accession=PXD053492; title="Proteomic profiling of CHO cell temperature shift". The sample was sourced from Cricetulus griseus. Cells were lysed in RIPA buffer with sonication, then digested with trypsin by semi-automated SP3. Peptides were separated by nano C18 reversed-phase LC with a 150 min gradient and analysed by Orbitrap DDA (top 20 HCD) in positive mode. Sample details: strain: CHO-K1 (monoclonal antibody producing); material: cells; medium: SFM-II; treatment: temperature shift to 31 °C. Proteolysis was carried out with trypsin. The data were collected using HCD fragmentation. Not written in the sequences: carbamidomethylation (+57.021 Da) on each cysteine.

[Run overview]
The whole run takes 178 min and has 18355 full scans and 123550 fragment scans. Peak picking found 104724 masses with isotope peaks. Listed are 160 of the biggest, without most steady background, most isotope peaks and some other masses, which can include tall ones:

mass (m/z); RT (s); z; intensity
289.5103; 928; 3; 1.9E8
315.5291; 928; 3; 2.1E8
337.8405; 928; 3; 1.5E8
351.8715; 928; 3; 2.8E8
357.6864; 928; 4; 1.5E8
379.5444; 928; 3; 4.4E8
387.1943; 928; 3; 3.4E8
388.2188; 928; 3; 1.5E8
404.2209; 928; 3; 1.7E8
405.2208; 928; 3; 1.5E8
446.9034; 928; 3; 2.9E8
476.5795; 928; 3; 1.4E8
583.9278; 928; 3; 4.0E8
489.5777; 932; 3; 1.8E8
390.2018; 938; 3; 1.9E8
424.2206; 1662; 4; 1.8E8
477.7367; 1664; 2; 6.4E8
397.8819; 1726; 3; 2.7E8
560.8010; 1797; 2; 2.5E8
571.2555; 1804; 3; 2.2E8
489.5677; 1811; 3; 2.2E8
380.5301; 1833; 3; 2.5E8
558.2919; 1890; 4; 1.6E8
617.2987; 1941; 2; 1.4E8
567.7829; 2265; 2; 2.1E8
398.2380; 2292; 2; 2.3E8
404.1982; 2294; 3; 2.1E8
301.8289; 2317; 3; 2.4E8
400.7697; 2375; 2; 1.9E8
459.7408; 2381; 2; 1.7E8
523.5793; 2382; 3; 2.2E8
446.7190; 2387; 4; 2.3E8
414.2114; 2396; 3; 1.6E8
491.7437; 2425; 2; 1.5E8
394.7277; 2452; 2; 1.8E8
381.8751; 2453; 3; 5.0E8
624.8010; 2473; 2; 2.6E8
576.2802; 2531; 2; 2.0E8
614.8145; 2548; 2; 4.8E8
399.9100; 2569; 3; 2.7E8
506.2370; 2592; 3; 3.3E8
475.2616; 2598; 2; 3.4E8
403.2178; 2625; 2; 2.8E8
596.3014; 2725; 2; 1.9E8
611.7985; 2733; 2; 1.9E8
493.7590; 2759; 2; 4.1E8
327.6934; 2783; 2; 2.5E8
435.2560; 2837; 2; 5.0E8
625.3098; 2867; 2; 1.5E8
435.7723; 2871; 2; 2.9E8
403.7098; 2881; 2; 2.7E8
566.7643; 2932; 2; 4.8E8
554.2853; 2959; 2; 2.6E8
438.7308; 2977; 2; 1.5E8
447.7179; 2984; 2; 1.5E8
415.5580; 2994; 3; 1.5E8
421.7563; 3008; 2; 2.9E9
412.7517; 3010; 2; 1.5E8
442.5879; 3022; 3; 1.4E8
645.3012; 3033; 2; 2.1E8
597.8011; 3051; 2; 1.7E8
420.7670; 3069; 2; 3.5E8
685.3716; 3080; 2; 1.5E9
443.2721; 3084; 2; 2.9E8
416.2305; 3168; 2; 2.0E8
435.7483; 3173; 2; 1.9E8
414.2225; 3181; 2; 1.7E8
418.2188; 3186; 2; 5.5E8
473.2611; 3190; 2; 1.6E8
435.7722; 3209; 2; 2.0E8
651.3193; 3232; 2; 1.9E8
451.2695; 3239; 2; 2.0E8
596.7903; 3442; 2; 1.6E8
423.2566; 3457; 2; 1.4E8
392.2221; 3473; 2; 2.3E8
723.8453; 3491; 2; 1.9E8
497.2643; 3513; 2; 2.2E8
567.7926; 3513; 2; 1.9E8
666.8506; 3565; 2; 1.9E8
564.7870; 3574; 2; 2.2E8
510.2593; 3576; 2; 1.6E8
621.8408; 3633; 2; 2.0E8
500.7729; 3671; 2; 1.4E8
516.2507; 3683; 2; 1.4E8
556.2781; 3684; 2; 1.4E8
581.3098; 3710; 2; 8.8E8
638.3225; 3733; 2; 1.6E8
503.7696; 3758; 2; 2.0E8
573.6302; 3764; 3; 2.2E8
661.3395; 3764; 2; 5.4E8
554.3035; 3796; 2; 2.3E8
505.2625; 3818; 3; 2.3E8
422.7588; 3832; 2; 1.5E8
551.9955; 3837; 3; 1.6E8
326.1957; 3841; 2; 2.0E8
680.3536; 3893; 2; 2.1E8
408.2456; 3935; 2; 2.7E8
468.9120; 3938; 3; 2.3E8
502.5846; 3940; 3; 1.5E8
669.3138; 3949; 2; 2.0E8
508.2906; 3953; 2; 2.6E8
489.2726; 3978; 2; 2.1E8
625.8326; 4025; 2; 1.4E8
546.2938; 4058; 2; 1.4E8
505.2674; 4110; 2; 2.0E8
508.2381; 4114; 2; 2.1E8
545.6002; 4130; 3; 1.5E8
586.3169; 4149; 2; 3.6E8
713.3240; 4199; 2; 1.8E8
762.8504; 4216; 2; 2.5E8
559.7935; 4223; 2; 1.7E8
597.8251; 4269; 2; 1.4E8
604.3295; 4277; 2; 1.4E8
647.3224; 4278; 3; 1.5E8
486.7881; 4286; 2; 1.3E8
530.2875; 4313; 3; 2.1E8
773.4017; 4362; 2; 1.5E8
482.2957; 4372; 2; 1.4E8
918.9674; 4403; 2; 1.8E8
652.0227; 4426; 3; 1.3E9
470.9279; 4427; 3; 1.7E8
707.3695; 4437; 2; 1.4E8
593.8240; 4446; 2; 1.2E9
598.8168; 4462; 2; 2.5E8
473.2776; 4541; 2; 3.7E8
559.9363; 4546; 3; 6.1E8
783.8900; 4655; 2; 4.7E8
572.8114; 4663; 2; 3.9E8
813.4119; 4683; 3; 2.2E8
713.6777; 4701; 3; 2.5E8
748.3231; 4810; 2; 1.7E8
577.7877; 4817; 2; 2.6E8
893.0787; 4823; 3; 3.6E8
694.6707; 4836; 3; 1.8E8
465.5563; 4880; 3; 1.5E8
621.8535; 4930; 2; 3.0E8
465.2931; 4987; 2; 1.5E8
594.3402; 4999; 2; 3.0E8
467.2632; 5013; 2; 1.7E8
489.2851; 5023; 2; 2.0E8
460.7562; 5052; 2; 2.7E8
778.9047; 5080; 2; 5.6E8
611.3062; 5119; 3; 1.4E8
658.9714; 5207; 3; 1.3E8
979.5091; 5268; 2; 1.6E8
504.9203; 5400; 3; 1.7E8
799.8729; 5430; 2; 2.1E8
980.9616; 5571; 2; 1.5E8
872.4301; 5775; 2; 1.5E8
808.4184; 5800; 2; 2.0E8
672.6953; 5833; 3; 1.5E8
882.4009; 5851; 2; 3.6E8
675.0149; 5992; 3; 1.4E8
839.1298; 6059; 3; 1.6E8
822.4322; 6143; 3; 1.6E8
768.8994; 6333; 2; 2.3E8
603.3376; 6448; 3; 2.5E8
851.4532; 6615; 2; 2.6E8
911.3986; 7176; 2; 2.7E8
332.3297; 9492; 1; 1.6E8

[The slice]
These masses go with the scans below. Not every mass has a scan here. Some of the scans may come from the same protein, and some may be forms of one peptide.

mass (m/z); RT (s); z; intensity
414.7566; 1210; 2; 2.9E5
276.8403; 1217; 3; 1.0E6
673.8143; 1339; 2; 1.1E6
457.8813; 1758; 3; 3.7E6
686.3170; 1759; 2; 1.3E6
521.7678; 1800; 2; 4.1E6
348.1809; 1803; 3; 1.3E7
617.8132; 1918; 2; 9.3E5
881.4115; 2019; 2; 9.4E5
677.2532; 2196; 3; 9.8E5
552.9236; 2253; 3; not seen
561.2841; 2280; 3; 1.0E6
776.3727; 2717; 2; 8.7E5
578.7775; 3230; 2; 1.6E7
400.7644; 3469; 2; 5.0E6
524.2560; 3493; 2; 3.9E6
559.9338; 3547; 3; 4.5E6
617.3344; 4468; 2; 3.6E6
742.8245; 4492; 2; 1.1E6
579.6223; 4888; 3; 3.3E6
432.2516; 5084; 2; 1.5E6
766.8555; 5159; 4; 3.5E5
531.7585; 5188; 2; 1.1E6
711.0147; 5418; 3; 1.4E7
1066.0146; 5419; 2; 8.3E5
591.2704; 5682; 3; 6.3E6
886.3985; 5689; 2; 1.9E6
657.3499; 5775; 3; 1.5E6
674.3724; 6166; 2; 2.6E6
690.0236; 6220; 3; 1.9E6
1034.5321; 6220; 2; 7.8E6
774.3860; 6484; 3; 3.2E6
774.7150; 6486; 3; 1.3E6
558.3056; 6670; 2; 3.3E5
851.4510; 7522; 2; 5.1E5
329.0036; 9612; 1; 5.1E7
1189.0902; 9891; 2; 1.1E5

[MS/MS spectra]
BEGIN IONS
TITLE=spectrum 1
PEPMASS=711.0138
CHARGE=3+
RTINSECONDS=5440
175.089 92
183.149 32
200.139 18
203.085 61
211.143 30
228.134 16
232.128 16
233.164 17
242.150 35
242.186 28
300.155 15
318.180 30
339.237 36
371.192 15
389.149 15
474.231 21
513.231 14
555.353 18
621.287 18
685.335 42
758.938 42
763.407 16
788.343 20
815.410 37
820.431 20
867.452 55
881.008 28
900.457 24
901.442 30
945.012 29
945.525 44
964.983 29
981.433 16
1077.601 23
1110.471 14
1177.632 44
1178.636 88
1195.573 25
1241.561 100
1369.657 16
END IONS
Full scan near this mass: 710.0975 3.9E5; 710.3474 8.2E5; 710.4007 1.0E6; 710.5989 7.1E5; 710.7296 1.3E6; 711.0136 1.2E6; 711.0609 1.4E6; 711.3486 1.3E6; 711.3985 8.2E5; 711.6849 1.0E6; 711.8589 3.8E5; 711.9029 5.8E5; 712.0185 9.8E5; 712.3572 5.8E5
Ranked matches:
1. AMEGIFIKPGADLSTSHDEL - 0.90
Annotation:
1241.561	y(12)
175.089	a(2)
203.085	b(2)
685.335	y(13)^2+
815.410	y(15)^2+
339.237	int. IKP
318.180	int. GIF
964.983	y(18)^2+
900.457	y(17)^2+
788.343	y(7)
621.287	y(12)^2+
1369.657	y(13)
389.149	b(4)
300.155	int. EGI
513.231	y(4)

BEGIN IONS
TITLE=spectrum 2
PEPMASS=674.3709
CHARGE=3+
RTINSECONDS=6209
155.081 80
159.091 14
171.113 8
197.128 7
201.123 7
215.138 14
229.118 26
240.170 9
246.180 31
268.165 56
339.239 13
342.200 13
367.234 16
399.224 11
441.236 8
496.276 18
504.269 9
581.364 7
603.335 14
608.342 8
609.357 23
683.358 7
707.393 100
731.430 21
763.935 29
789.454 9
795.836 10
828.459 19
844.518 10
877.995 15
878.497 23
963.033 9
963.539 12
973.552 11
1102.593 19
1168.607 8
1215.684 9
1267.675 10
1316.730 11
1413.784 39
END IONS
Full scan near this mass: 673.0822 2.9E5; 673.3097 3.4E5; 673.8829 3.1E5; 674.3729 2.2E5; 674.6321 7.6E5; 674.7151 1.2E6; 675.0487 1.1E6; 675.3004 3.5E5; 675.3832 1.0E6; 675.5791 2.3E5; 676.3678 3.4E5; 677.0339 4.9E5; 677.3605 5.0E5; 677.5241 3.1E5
Ranked matches: no reliable match

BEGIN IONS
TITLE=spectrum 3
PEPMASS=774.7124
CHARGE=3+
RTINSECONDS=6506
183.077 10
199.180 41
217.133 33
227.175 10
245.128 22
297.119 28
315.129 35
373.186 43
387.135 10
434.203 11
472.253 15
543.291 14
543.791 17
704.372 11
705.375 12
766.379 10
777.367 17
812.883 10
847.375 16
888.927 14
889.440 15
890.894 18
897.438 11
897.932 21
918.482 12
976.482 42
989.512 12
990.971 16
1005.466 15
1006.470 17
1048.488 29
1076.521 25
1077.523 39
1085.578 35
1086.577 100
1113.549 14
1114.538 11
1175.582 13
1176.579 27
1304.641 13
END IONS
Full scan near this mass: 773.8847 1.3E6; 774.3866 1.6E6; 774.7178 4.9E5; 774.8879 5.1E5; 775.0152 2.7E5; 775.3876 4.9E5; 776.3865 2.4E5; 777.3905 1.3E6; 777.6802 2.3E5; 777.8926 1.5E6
Ranked matches: unknown

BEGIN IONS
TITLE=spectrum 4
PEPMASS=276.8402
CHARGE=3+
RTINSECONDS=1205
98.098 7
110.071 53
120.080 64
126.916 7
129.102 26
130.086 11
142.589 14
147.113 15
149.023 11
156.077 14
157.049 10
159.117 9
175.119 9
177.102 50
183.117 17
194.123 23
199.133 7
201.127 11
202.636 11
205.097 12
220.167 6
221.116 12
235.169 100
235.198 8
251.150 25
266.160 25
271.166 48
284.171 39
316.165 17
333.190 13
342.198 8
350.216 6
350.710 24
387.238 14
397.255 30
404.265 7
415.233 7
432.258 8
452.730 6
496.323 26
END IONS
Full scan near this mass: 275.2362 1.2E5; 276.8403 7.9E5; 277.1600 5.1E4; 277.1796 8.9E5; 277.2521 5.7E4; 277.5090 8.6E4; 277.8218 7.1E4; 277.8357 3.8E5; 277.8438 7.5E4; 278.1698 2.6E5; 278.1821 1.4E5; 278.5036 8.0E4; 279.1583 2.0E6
Ranked matches:
1. KGFVLHK - 0.99
Annotation:
120.080	immonium F
110.071	immonium H
177.102	int. GF-28
271.166	precursor-17^3+
284.171	y(2)
397.255	y(3)
129.102	y(1)-18
496.323	y(4)
266.160	y(2)-18
251.150	int. LH
350.710	y(6)^2+
316.165	b(3)-17
147.113	y(1)
142.589	y(2)^2+
333.190	b(3)
205.097	int. GF
130.086	y(1)-17
432.258	b(4)
342.198	y(6)-17^2+
415.233	b(4)-17
199.133	y(3)^2+
404.265	a(4)
350.216	int. VLH

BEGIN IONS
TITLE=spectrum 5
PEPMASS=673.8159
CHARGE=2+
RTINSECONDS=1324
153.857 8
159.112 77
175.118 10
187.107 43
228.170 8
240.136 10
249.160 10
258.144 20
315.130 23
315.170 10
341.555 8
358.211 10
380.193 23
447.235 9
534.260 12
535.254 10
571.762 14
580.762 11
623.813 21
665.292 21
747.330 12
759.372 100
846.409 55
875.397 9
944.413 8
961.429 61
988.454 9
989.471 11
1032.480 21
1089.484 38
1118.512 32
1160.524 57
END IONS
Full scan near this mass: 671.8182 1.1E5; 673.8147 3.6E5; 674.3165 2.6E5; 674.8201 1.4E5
Ranked matches:
1. SVAGADSPQSSANR - 0.99
Annotation:
759.372	y(7)
159.112	a(2)
961.429	y(9)
1160.524	y(12)
846.409	y(8)
187.107	b(2)
1089.484	y(11)
380.193	y(7)^2+
315.130	int. AGAD
1032.480	y(10)
665.292	precursor-17^2+
258.144	b(3)
571.762	y(12)-18^2+
534.260	y(5)
580.762	y(12)^2+
315.170	b(4)
175.118	y(1)
240.136	b(3)-18
447.235	y(4)
944.413	y(9)-17

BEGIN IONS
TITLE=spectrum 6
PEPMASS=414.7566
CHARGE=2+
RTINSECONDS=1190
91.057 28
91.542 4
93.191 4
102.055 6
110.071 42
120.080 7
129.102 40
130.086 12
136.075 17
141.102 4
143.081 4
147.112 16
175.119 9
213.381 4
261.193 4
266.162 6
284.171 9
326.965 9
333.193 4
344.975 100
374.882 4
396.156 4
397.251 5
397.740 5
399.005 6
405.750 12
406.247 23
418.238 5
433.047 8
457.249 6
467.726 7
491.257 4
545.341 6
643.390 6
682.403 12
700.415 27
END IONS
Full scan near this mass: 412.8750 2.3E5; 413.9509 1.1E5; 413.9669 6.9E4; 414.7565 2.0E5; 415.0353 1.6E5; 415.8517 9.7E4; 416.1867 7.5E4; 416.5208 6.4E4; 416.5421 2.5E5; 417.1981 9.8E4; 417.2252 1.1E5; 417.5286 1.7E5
Same neutral mass as scan 4, at another charge and at about the same time. Recurring here: that scan's b(3), y(1), y(2) and y(3).
Ranked matches:
1. KGFVLHK - 0.99
Annotation:
110.071	immonium H
129.102	y(1)-18
700.415	y(6)
406.247	precursor-17^2+
147.112	y(1)
405.750	precursor-18^2+
682.403	b(6)
130.086	y(1)-17
284.171	y(2)
120.080	immonium F
643.390	y(5)
545.341	b(5)
266.162	y(2)-18
397.251	y(3)
333.193	b(3)

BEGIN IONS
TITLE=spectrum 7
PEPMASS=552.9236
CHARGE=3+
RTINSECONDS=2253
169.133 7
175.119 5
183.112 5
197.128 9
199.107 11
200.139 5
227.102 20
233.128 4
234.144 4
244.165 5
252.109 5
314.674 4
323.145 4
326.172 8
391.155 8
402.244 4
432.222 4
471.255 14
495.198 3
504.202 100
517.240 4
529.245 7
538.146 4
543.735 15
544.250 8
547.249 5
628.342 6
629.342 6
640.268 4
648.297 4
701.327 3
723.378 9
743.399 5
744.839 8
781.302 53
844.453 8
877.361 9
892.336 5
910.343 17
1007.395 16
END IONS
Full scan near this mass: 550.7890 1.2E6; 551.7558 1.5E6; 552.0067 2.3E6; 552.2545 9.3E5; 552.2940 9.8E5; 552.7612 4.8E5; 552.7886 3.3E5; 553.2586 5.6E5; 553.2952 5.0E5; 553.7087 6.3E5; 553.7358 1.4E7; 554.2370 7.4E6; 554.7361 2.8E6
Ranked matches:
1. APSTEACHGGDLGSGLK - 0.60
2. none of these - 0.40
Annotation:
744.839	y(15)^2+
529.245	y(16)^3+
547.249	precursor-17^3+
701.327	y(14)^2+

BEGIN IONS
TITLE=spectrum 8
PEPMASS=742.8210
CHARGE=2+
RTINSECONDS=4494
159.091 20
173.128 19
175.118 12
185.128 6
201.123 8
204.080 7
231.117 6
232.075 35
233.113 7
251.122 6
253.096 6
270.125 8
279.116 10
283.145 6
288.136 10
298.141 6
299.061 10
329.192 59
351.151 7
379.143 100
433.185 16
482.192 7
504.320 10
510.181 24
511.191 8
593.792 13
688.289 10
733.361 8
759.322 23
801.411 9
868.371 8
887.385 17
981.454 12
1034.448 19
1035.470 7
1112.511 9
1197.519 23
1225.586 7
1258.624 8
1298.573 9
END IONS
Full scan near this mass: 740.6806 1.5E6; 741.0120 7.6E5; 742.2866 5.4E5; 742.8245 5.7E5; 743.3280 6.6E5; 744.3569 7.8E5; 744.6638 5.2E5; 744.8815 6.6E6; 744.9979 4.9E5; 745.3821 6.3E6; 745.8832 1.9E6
Ranked matches:
1. WTYFQAEDDPGR - 0.99
Annotation:
329.192	y(3)
1197.519	y(10)
759.322	y(7)
159.091	immonium W
1034.448	y(9)
887.385	y(8)
433.185	b(3)-18
175.118	y(1)
288.136	b(2)
688.289	y(6)
1298.573	y(11)
270.125	b(2)-18

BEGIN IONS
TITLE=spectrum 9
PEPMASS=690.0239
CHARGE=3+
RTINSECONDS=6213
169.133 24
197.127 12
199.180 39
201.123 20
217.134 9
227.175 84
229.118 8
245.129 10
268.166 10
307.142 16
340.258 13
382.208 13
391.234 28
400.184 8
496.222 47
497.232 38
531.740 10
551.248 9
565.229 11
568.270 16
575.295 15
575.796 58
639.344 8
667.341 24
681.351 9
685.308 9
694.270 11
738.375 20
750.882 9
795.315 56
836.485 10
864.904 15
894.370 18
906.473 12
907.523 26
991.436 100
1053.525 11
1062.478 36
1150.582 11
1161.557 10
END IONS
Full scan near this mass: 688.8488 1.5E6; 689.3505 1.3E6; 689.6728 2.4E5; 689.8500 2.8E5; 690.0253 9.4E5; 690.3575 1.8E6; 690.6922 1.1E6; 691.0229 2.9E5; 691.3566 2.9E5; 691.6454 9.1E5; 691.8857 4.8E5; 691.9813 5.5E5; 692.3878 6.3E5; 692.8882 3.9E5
Ranked matches:
1. ILIPGINDAVAPVTEEECK - 0.99
Annotation:
991.436	y(8)
227.175	b(2)
795.315	y(6)
496.222	y(8)^2+
199.180	a(2)
497.232	int. PGIND
1062.478	y(9)
907.523	b(9)
169.133	int. PV-28
201.123	int. VT
307.142	y(2)
568.270	int. PGINDA
864.904	y(16)^2+
382.208	int. PGIN
340.258	b(3)
197.127	int. PV
694.270	y(5)
565.229	y(4)
531.740	y(9)^2+
268.166	int. IPG
836.485	b(8)
400.184	int. GIND

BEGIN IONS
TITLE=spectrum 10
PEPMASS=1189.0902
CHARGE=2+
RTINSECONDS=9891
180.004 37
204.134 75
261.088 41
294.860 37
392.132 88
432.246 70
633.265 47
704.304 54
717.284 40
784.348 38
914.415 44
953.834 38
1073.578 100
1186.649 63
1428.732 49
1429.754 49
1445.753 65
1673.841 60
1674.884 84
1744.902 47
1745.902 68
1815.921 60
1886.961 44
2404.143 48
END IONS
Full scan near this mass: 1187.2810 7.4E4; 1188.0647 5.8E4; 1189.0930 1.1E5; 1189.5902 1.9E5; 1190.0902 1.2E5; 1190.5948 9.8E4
Ranked matches:
1. MMEVAAADIQMLGGSVELVDIGK - 0.90
Annotation:
1073.578	y(11)
392.132	b(3)
204.134	y(2)
432.246	y(4)
1745.902	y(17) 13C
1445.753	y(14)
1186.649	y(12)
1815.921	y(18)
1673.841	y(16)
704.304	b(7)
1428.732	y(14)-17
1744.902	y(17)
633.265	b(6)
914.415	b(9)-18
1886.961	y(19)
261.088	int. ME

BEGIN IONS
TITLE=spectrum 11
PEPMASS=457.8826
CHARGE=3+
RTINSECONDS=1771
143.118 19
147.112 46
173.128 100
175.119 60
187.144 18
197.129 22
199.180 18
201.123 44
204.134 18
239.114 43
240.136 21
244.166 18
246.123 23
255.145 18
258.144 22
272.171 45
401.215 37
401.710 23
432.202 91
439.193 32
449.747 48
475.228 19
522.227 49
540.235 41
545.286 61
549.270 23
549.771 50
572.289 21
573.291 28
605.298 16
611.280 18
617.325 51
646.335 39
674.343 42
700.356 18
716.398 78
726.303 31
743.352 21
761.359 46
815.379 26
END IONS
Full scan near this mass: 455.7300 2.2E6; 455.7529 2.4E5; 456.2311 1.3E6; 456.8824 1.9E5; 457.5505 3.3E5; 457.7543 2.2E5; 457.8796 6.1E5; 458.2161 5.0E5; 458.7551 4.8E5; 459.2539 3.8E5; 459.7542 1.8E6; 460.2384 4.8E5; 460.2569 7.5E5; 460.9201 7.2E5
Ranked matches:
1. HTAETADTLCPR - 0.99
Annotation:
432.202	y(3)
545.286	y(4)
175.119	y(1)
522.227	b(5)-18
761.359	y(6)
272.171	y(2)
239.114	b(2)
540.235	b(5)
646.335	y(5)
439.193	b(4)
726.303	b(7)
815.379	y(7)-17
743.352	y(6)-18
611.280	b(6)
255.145	y(2)-17

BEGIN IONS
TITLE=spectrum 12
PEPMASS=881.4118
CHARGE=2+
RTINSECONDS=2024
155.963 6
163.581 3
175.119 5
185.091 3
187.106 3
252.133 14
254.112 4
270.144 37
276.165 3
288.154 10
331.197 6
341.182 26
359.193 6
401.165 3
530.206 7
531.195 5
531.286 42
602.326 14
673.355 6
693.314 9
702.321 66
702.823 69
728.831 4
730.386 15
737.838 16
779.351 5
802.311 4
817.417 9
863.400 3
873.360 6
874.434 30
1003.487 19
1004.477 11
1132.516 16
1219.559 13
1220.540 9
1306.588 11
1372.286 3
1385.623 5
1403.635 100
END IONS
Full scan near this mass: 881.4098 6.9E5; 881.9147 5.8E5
Ranked matches:
1. VSTAPSSEEGSGAAPGTTR - 0.99
Annotation:
1403.635	y(15)
702.823	y(15)^2+ 13C
702.321	y(15)^2+
531.286	y(5)
270.144	b(3)-18
874.434	y(10)
341.182	b(4)-18
1003.487	y(11)
1132.516	y(12)
737.838	y(16)^2+
730.386	y(8)
602.326	y(6)
1219.559	y(13)
1306.588	y(14)
288.154	b(3)
817.417	y(9)
693.314	y(15)-18^2+
530.206	int. PSSEE
331.197	a(4)
359.193	b(4)
673.355	y(7)
779.351	y(17)-18^2+
175.119	y(1)
1385.623	b(16)
728.831	y(16)-18^2+
185.091	int. PS
187.106	b(2)
401.165	int. PSSE
276.165	y(2)

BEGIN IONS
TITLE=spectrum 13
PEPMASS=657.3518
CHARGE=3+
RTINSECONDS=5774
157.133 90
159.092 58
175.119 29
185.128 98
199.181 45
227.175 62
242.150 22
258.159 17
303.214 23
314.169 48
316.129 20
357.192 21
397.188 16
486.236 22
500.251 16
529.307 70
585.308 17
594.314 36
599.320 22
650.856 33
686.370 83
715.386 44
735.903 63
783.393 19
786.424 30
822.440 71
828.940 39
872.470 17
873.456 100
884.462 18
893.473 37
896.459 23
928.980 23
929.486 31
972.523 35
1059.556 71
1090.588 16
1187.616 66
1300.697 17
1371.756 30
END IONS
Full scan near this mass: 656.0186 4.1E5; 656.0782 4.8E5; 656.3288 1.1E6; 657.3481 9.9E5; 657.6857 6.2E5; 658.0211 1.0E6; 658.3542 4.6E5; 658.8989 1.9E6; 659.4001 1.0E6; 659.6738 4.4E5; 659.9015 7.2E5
Ranked matches:
1. LAEWVAIQSVSAWPEKR - 0.99
Annotation:
873.456	y(7)
185.128	b(2)
157.133	a(2)
686.370	y(12)^2+
1059.556	y(9)
529.307	y(4)
1187.616	y(10)
735.903	y(13)^2+
159.092	immonium W
314.169	b(3)
715.386	y(5)
828.940	y(14)^2+
893.473	y(15)^2+
594.314	y(10)^2+
972.523	y(8)
650.856	y(11)^2+
929.486	y(16)^2+ 13C
786.424	y(6)
1371.756	y(12)
175.119	y(1)
303.214	y(2)
928.980	y(16)^2+
486.236	int. AEWV
242.150	int. IQ
599.320	b(5)
357.192	int. WVA
316.129	int. EW
884.462	y(15)-18^2+
1300.697	y(11)
585.308	y(10)-18^2+
500.251	b(4)

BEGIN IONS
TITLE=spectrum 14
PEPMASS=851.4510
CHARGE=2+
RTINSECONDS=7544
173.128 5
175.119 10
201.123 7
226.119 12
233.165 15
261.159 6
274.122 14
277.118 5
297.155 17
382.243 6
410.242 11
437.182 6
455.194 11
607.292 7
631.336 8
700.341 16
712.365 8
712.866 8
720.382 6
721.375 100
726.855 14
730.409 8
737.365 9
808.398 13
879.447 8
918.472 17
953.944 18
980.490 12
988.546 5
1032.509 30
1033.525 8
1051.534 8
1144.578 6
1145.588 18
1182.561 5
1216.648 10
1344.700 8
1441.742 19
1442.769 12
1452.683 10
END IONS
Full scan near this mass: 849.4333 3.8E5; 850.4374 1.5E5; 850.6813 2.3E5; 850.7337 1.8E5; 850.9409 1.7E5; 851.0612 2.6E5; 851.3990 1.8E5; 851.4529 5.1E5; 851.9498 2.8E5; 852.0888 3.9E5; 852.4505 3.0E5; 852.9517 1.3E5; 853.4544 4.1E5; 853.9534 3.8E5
Ranked matches:
1. FIPGAALNGMVDLLDR - 0.99
Annotation:
721.375	y(14)^2+
1032.509	y(9)
1441.742	y(14)
1145.588	y(10)
297.155	int. PGAA
918.472	y(8)
233.165	a(2)
226.119	int. PGA
175.119	y(1)
1216.648	y(11)
712.866	y(14)-17^2+
1344.700	y(13)
712.365	y(14)-18^2+
631.336	y(5)
730.409	y(6)
261.159	b(2)

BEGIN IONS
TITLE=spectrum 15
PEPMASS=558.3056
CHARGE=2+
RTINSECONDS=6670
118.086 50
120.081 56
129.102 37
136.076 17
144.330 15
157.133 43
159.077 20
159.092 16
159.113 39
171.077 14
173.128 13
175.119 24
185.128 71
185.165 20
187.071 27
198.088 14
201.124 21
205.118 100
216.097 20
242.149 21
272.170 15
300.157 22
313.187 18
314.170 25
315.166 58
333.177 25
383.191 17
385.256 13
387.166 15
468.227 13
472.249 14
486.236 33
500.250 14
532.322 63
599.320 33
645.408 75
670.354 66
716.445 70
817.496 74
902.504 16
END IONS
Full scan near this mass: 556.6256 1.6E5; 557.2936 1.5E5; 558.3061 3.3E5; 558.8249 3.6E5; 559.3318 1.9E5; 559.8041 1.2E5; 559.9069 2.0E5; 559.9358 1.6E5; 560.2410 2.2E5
Relative to scan 13, this peptide measures about 854.44 Da lighter. The peaks in common include that scan's b(2), b(3), b(4) and b(5). Moved by the same mass: that scan's y(8) to 118.086 (y(1) here), y(9) to 205.118 (y(2) here), y(10) to 333.177 (y(3) here).
Ranked matches:
1. LAEWVAIQSV - 0.99
Annotation:
205.118	y(2)
185.128	b(2)
670.354	b(6)
315.166	y(3)-18
118.086	y(1)
157.133	a(2)
599.320	b(5)
486.236	int. AEWV
314.170	b(3)
333.177	y(3)
313.187	int. AIQ
159.092	immonium W
387.166	int. AEW
500.250	b(4)

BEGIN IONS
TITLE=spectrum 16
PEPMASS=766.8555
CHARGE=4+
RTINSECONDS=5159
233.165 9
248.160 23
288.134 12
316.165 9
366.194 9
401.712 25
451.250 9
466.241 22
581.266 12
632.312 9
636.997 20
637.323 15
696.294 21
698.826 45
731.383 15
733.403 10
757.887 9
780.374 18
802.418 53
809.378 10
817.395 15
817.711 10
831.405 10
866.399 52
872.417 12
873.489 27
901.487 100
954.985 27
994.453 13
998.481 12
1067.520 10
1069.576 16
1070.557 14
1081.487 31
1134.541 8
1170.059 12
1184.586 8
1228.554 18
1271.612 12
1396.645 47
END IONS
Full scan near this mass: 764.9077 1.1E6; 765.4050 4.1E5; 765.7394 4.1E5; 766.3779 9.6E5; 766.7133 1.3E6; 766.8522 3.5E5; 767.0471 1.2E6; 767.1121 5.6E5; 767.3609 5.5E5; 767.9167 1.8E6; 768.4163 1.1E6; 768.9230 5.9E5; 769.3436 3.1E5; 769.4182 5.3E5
Ranked matches:
1. WTYFQAEDDPGREQTGLEAHSLGLDTK - 0.90
Annotation:
954.985	y(18)^2+
248.160	y(2)
636.997	y(18)^3+
780.374	y(22)^3+
1070.557	y(10)
1170.059	y(22)^2+
288.134	b(2)
733.403	y(7)
1134.541	y(21)^2+
Likely co-fragmented peptide: QRPYSVAVPAFSQGLDDYGAR, charge 3, m/z 766.38; its peaks: y(4) 466.241, y(5) 581.266, b(5) 632.312, y(6) 696.294, b(6) 731.383, b(7) 802.418, y(7) 809.378, y(8) 866.399, b(8) 901.487, y(9) 994.453, b(10) 1069.576, y(10) 1081.487, y(11) 1228.554, y(13) 1396.645

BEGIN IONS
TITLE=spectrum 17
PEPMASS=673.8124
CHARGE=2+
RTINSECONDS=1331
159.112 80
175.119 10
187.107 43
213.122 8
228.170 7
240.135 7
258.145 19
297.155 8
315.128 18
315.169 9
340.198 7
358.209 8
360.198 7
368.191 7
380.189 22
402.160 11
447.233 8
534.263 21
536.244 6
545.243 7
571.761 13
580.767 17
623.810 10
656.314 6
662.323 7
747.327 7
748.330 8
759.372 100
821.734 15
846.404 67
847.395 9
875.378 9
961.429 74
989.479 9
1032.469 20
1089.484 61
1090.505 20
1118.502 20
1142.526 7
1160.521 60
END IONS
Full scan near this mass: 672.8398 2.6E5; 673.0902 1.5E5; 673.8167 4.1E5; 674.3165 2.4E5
The same precursor as scan 5 and at about the same time. Recurring here: that scan's y(7), y(7)^2+, y(8), y(9), y(10), y(11), y(12) and y(12)^2+.
Ranked matches:
1. SVAGADSPQSSANR - 0.99
Annotation:
759.372	y(7)
159.112	a(2)
961.429	y(9)
846.404	y(8)
1089.484	y(11)
1160.521	y(12)
187.107	b(2)
380.189	y(7)^2+
534.263	y(5)
1032.469	y(10)
258.145	b(3)
315.128	int. AGAD
580.767	y(12)^2+
571.761	y(12)-18^2+
175.119	y(1)
315.169	b(4)
447.233	y(4)
297.155	b(4)-18
545.243	y(11)^2+
240.135	b(3)-18
360.198	y(3)
662.323	y(6)
1142.526	y(12)-18
368.191	b(5)-18
536.244	y(11)-18^2+

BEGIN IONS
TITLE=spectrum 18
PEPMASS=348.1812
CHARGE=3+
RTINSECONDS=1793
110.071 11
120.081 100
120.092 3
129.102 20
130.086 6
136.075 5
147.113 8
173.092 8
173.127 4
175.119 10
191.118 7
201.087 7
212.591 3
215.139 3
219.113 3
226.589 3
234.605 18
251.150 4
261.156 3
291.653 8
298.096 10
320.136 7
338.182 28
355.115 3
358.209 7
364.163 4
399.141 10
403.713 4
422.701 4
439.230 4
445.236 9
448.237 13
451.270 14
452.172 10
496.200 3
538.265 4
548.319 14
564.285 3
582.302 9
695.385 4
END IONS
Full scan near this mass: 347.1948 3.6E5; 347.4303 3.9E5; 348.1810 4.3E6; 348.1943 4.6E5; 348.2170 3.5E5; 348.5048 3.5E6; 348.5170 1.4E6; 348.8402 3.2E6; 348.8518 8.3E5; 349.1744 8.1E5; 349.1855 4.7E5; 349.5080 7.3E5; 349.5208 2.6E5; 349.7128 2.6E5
Ranked matches:
1. FAELHSPNK - 0.99
Annotation:
120.081	immonium F
338.182	int. LHS
129.102	y(1)-18
448.237	y(8)^2+
110.071	immonium H
582.302	y(5)
173.092	int. AE-28
147.113	y(1)
291.653	y(5)^2+
191.118	a(2)
201.087	int. AE
358.209	y(3)
130.086	y(1)-17
403.713	y(7)-18^2+
695.385	y(6)
439.230	y(8)-18^2+
251.150	int. LH
261.156	y(2)
219.113	b(2)
564.285	y(5)-18

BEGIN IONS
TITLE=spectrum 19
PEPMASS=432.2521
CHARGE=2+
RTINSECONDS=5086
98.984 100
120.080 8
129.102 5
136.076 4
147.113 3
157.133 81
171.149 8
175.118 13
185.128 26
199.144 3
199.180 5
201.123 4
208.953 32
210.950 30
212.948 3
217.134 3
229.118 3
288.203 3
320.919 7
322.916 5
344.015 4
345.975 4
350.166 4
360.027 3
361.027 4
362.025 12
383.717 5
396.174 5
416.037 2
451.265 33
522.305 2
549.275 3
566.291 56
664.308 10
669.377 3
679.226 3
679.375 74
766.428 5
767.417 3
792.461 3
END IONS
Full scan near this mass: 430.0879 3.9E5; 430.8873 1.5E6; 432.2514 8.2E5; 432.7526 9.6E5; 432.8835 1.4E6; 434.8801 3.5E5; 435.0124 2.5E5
Ranked matches:
1. ALIDYLR - 0.99
Annotation:
157.133	a(2)
679.375	y(5)
566.291	y(4)
451.265	y(3)
185.128	b(2)
175.118	y(1)
136.076	immonium Y
201.123	int. ID-28
288.203	y(2)
229.118	int. ID
792.461	y(6)

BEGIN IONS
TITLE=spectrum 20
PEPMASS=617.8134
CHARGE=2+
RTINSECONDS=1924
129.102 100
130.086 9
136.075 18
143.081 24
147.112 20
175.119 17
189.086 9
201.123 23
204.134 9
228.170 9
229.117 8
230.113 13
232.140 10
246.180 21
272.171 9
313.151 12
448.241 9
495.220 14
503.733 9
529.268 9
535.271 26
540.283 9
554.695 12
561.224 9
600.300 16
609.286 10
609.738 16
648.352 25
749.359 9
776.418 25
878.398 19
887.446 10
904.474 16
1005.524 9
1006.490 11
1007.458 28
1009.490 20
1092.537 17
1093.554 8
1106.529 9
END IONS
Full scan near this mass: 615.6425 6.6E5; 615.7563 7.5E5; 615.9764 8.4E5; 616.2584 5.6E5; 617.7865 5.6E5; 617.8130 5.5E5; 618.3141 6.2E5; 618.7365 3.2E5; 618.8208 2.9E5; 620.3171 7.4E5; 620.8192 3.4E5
Ranked matches:
1. AASTQQISSDVK - 0.99
Annotation:
129.102	y(1)-18
535.271	y(5)
776.418	y(7)
648.352	y(6)
143.081	b(2)
246.180	y(2)
147.112	y(1)
1092.537	y(10)
904.474	y(8)
230.113	b(3)
313.151	b(4)-18
887.446	y(8)-17
228.170	y(2)-18
1005.524	y(9)
448.241	y(4)
130.086	y(1)-17

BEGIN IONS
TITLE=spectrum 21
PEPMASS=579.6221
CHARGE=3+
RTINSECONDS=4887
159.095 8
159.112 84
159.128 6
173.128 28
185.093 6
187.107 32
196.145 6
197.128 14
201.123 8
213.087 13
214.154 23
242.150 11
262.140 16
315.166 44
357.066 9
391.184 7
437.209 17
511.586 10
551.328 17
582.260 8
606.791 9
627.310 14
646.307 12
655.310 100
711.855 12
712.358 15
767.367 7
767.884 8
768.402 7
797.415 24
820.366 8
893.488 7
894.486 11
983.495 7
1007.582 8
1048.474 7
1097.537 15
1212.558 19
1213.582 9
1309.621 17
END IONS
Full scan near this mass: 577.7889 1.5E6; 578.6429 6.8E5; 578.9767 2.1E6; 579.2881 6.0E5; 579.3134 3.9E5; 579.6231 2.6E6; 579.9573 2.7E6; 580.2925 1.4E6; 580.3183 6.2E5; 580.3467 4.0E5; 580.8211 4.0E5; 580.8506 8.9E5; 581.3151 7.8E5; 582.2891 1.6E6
Ranked matches:
1. SVQLPDGGWGLHVEDK - 0.99
Annotation:
655.310	y(12)^2+
159.112	a(2)
315.166	b(3)
187.107	b(2)
797.415	y(7)
214.154	int. QL-28
1212.558	y(11)
1309.621	y(12)
262.140	y(2)
712.358	y(13)^2+ 13C
1097.537	y(10)
627.310	y(5)
213.087	int. PD
646.307	y(12)-18^2+
711.855	y(13)^2+
242.150	int. QL
606.791	y(11)^2+
983.495	y(8)
767.367	y(14)-17^2+
391.184	y(3)
185.093	int. PD-28

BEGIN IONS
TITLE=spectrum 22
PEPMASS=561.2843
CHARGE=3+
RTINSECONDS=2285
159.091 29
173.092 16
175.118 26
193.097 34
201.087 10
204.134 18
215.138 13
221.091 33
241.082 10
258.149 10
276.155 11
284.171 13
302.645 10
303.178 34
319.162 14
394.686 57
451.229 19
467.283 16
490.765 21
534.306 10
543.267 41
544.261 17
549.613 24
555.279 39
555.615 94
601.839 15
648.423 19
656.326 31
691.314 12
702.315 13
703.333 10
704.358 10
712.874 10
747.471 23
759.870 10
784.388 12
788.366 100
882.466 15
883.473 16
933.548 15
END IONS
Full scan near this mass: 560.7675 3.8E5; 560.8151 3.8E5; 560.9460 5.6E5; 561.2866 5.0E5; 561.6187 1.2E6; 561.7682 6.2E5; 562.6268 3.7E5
Ranked matches:
1. QEIGNLDKHEELEK - 0.90
Annotation:
555.615	precursor-17^3+
555.279	precursor-18^3+
656.326	y(11)^2+
784.388	y(6)
276.155	y(2)
258.149	y(2)-18
241.082	b(2)-17
712.874	y(12)^2+
759.870	b(13)-17^2+
704.358	y(12)-17^2+

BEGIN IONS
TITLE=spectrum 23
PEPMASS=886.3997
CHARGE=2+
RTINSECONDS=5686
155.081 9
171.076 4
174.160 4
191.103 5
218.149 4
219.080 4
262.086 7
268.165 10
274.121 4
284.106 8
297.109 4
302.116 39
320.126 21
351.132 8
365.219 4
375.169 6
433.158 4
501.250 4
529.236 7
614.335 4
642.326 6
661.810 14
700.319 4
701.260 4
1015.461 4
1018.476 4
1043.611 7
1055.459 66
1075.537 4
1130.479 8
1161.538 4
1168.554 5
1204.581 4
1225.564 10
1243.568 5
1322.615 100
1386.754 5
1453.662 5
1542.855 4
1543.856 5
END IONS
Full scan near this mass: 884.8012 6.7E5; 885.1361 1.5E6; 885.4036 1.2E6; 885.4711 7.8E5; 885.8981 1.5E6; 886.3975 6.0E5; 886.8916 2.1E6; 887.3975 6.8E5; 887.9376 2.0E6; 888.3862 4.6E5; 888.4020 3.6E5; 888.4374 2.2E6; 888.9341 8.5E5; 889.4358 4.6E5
Ranked matches:
1. LYDHIDFNMEEFAK - 0.90
Annotation:
1225.564	y(10)-18
1130.479	y(9)
529.236	b(4)
642.326	b(5)
1243.568	y(10)
1015.461	y(8)
365.219	y(3)
218.149	y(2)
1018.476	b(8)

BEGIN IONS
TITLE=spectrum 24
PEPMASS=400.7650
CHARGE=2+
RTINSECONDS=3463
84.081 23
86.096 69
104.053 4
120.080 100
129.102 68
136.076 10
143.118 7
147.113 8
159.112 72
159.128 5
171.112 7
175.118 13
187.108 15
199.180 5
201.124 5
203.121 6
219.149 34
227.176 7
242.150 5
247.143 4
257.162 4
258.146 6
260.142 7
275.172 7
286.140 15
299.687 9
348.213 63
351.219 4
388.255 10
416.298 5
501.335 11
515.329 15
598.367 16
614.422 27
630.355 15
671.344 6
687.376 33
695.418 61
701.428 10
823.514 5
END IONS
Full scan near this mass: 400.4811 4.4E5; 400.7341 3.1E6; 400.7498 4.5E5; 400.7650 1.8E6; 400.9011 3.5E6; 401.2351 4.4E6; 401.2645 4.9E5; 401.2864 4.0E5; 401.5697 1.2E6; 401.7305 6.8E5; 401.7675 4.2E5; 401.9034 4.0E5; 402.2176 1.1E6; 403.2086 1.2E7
Ranked matches:
1. SVLLLQK - 0.99
Annotation:
159.112	a(2)
86.096	immonium L/I
129.102	y(1)-18
614.422	y(5)
84.081	immonium K-17
187.108	b(2)
501.335	y(4)
388.255	y(3)
147.113	y(1)
275.172	y(2)
258.146	y(2)-17
257.162	y(2)-18
Likely co-fragmented peptide: LGDLGLGR, charge 2, m/z 400.73; its peaks: b(2) 171.112, y(1) 175.118, b(3) 286.140, y(5) 515.329, y(6) 630.355, y(7) 687.376

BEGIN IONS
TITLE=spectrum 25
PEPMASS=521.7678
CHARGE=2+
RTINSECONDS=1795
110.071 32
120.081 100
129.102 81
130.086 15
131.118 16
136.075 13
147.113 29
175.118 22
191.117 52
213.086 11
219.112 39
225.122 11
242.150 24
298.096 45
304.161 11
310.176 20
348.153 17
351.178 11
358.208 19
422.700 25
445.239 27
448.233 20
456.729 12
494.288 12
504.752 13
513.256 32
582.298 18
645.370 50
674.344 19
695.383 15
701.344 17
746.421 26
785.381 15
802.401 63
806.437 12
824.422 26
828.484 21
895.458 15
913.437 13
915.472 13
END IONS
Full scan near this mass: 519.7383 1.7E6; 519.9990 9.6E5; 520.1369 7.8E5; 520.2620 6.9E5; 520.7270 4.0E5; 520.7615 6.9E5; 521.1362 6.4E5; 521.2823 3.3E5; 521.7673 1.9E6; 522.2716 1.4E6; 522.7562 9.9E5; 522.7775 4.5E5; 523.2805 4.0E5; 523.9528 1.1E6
Same neutral mass as scan 18, in a different charge state and at about the same time. Shared peaks include scan 18's b(2), y(1), y(3), y(5), y(6) and y(8)^2+.
Ranked matches:
1. FAELHSPNK - 0.99
Annotation:
120.081	immonium F
129.102	y(1)-18
191.117	a(2)
219.112	b(2)
513.256	precursor-17^2+
110.071	immonium H
147.113	y(1)
445.239	y(4)
824.422	y(7)
448.233	y(8)^2+
358.208	y(3)
582.298	y(5)
348.153	b(3)
695.383	y(6)
130.086	y(1)-17
895.458	y(8)

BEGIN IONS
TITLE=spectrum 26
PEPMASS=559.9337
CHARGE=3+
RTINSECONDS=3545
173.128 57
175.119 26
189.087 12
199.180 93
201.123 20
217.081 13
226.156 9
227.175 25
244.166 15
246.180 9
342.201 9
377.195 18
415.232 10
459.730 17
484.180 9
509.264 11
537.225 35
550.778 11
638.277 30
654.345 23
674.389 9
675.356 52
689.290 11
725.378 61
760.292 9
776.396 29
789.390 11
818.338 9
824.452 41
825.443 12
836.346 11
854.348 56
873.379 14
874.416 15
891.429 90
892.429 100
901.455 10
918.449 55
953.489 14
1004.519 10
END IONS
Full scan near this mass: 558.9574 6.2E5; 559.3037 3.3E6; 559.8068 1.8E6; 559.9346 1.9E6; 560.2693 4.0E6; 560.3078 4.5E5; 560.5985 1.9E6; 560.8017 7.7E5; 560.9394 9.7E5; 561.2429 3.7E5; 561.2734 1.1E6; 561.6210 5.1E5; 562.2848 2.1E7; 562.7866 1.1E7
Ranked matches:
1. KPGLEEAVESTCAMR - 0.99
Annotation:
725.378	b(7)
854.348	y(7)
824.452	b(8)
537.225	y(4)
638.277	y(5)
175.119	y(1)
654.345	b(6)
377.195	y(3)
953.489	b(9)
836.346	y(7)-18
226.156	b(2)

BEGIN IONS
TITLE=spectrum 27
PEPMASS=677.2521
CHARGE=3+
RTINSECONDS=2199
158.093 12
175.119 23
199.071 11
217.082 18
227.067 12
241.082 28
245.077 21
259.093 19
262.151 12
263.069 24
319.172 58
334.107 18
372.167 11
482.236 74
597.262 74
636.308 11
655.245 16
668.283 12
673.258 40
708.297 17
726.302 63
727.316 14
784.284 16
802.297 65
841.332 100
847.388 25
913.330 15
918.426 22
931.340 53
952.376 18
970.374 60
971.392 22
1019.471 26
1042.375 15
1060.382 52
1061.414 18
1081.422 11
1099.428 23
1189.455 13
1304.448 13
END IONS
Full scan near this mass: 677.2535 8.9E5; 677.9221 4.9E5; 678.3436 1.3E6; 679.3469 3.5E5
Ranked matches:
1. FSHDGEEEEEDEDYGSR - 0.99
Annotation:
841.332	y(7)
482.236	y(4)
597.262	y(5)
802.297	b(7)
726.302	y(6)
970.374	y(8)
319.172	y(3)
931.340	b(8)
1060.382	b(9)
673.258	b(6)
241.082	int. EE-18
1099.428	y(9)
175.119	y(1)
245.077	int. ED
259.093	int. EE
217.082	int. ED-28
708.297	y(6)-18
655.245	b(6)-18
784.284	b(7)-18
913.330	b(8)-18
1042.375	b(9)-18
1304.448	b(11)
227.067	int. ED-18
158.093	y(1)-17
262.151	y(2)
372.167	b(3)

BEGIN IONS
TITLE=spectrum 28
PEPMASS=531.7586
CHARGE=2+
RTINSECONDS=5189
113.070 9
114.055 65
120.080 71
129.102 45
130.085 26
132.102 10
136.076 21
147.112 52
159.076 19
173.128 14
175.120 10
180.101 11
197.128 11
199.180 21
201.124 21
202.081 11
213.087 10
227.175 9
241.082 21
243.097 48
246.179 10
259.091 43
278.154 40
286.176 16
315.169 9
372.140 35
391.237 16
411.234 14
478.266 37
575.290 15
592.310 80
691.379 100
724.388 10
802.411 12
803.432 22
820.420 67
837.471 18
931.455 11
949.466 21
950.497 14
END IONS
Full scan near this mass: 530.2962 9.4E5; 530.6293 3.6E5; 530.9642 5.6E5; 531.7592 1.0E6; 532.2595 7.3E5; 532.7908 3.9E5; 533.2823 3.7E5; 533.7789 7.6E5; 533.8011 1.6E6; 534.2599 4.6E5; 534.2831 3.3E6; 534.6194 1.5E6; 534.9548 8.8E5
Ranked matches:
1. [Acetyl]-AEEVNSLMK - 0.99
Annotation:
691.379	y(6)
592.310	y(5)
820.420	y(7)
114.055	b(1)
147.112	y(1)
243.097	b(2)
129.102	y(1)-18
259.091	int. EE
278.154	y(2)
478.266	y(4)
372.140	b(3)
130.085	y(1)-17
241.082	int. EE-18
949.466	y(8)
201.124	int. SL
391.237	y(3)
575.290	y(5)-17
173.128	int. SL-28
802.411	y(7)-18
202.081	int. NS
931.455	y(8)-18

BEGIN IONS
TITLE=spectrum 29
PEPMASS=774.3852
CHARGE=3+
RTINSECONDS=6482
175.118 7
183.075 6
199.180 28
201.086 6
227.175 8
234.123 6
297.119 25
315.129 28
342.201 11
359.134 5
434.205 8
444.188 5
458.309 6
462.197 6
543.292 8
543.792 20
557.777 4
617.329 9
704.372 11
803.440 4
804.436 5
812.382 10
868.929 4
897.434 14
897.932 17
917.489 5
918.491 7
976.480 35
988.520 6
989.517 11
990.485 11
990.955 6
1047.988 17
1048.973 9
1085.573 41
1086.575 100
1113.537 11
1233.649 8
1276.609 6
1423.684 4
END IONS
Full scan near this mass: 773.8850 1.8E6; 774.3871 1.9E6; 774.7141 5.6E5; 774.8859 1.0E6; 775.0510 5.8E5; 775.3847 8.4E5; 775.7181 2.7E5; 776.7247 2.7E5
Ranked matches:
1. LIDWGLAEFYHPAQEYNVR - 0.90
Annotation:
976.480	y(8)
199.180	a(2)
897.932	y(15)^2+ 13C
1047.988	y(17)^2+
897.434	y(15)^2+
990.485	y(16)^2+
1113.537	y(9)
342.201	b(3)
812.382	y(13)^2+
227.175	b(2)
175.118	y(1)
1276.609	y(10)
359.134	int. DWG
868.929	y(14)^2+
1423.684	y(11)

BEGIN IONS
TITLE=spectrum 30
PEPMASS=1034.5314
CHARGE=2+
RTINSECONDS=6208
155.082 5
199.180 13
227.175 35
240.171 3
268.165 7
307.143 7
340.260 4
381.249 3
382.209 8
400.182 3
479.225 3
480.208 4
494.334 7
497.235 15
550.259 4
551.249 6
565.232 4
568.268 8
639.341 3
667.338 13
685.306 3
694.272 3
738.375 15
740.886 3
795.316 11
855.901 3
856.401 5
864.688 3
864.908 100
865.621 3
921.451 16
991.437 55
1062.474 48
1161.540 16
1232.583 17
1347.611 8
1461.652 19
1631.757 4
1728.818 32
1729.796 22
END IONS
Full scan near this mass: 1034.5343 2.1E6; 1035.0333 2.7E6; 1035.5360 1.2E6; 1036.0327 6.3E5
The same neutral mass as scan 9, in a different charge state and at about the same time. The peaks in common include that scan's b(3), y(2), y(4), y(5), y(6), y(8), y(9) and y(16)^2+.
Ranked matches:
1. ILIPGINDAVAPVTEEECK - 0.99
Annotation:
864.908	y(16)^2+
991.437	y(8)
1062.474	y(9)
227.175	b(2)
1728.818	y(16)
1461.652	y(13)
1232.583	y(11)
921.451	y(17)^2+
1161.540	y(10)
497.235	int. PGIND
199.180	a(2)
795.316	y(6)
382.209	int. PGIN
1347.611	y(12)
494.334	b(5)
268.165	int. IPG
307.143	y(2)
856.401	y(16)-17^2+
155.082	int. PG
1631.757	y(15)
340.260	b(3)
565.232	y(4)
855.901	y(16)-18^2+
694.272	y(5)
685.306	int. PVTEEE
400.182	int. GIND
381.249	int. LIPG

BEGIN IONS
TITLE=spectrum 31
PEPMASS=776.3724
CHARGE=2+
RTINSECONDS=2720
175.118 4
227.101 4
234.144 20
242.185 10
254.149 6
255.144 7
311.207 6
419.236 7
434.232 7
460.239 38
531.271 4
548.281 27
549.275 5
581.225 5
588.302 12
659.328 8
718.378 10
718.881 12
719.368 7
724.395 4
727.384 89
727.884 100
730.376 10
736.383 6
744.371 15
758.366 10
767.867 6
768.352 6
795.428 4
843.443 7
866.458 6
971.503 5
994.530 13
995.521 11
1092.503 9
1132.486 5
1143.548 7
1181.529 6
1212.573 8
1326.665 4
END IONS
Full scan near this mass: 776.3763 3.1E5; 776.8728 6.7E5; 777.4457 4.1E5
Ranked matches:
1. KLS[Phospho]GDQLAAGAPESK - 0.99
Annotation:
727.884	precursor-98^2+ 13C
727.384	precursor-98^2+
460.239	y(4)
234.144	y(2)
994.530	b(11)-98
588.302	y(6)
242.185	b(2)
730.376	y(8)
1092.503	b(11)
659.328	y(7)
1212.573	y(13)-98
843.443	y(9)
1143.548	y(12)
767.867	precursor-17^2+
311.207	b(3)-98
866.458	b(9)-98
971.503	y(10)
581.225	b(5)
227.101	int. PE
724.395	b(7)-98
795.428	b(8)-98
531.271	y(5)

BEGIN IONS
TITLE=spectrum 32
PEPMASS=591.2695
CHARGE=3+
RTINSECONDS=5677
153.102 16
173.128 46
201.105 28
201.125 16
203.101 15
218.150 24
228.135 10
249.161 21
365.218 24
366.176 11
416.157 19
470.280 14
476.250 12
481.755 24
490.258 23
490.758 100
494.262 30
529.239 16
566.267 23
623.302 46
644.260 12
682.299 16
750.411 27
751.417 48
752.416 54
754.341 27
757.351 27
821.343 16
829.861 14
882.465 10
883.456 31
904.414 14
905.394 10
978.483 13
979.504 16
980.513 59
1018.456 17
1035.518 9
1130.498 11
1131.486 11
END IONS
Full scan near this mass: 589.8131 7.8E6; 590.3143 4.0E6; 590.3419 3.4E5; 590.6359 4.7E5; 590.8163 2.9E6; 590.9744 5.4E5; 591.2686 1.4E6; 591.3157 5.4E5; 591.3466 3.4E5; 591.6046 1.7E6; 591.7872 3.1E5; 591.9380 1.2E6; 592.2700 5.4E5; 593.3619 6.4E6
Same neutral mass as scan 23, at another charge and at about the same time. Recurring here: scan 23's b(4), b(8), y(2), y(3) and y(9).
Ranked matches:
1. LYDHIDFNMEEFAK - 0.99
Annotation:
623.302	y(5)
494.262	y(4)
757.351	b(6)
754.341	y(6)
218.150	y(2)
365.218	y(3)
249.161	a(2)
416.157	int. YDH
1018.456	b(8)
201.125	y(2)-17
529.239	b(4)
682.299	y(11)-17^2+
821.343	y(13)-17^2+
829.861	y(13)^2+
904.414	b(7)
476.250	y(4)-18
366.176	int. DHI
1131.486	b(9)-18
1130.498	y(9)

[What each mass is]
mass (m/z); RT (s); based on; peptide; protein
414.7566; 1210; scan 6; KGFVLHK; Serbp1
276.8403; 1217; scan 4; KGFVLHK; Serbp1
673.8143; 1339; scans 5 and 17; SVAGADSPQSSANR; Iars2
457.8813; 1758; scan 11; HTAETADTLCPR; Iars2
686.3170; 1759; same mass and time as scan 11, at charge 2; HTAETADTLCPR; Iars2
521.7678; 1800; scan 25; FAELHSPNK; Cndp2
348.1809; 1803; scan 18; FAELHSPNK; Cndp2
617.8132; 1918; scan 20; AASTQQISSDVK; a variant or close relative of Tcof1
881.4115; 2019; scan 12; VSTAPSSEEGSGAAPGTTR; Tcof1
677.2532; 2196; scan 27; FSHDGEEEEEDEDYGSR; Zc3h14
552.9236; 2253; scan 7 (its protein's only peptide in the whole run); APSTEACHGGDLGSGLK (uncertain); Myeloperoxidase (G3HJ76), if the peptide is right (rests on one peptide)
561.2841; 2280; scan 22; QEIGNLDKHEELEK; SPTLC2
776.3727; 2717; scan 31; KLS[Phospho]GDQLAAGAPESK; Tcof1
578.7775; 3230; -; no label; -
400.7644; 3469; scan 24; SVLLLQK; Lss
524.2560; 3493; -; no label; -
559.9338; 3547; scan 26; KPGLEEAVESTCAMR; Iars2
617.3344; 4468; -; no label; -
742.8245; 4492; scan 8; WTYFQAEDDPGR; Lss
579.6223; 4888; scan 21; SVQLPDGGWGLHVEDK; Lss
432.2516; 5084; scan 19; ALIDYLR; SPTLC2
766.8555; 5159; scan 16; WTYFQAEDDPGREQTGLEAHSLGLDTK; Lss
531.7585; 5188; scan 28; [Acetyl]-AEEVNSLMK; Nt5c3b
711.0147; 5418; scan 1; AMEGIFIKPGADLSTSHDEL; Sdf2l1
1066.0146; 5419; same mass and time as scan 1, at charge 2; AMEGIFIKPGADLSTSHDEL; Sdf2l1
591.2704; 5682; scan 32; LYDHIDFNMEEFAK; Cndp2
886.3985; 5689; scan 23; LYDHIDFNMEEFAK; Cndp2
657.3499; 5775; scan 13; LAEWVAIQSVSAWPEKR; Cndp2
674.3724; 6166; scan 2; no label; -
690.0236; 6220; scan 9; ILIPGINDAVAPVTEEECK; Cndp2
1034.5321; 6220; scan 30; ILIPGINDAVAPVTEEECK; Cndp2
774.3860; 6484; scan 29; LIDWGLAEFYHPAQEYNVR; Csnk2a2
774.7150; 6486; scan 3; no label; -
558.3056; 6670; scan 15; LAEWVAIQSV; Cndp2
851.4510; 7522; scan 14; FIPGAALNGMVDLLDR; Iars2
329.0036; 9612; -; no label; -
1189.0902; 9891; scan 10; MMEVAAADIQMLGGSVELVDIGK; Cndp2

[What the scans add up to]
- Scans 5, 11, 14, 17 and 26: 4 peptides of Isoleucine--tRNA ligase, mitochondrial (Iars2, A0A8C2MXZ6). These scans cover residues 44-57, 501-516, 872-886 and 993-1004 of its 1012 residues.
- Scans 8, 16, 21 and 24: 4 peptides of Terpene cyclase/mutase family member (Lss, G3H8Y0). These scans cover residues 37-63, 135-150 and 465-471 of its 734 residues.
- Scans 9, 10, 13, 15, 18, 23, 25, 30 and 32: 6 peptides of Cytosolic non-specific dipeptidase (Cndp2, G3I692). These scans cover residues 22-38, 44-66, 257-289 and 365-373 of its 475 residues.
- Scans 12, 20 and 31: 3 peptides of Treacle protein isoform X2 (Tcof1, A0A9J7GTW8) or of its close relatives.
- Scans 19 and 22: 2 peptides of Serine palmitoyltransferase 2 (SPTLC2, O54694). These scans cover residues 206-219 and 391-397 of its 560 residues.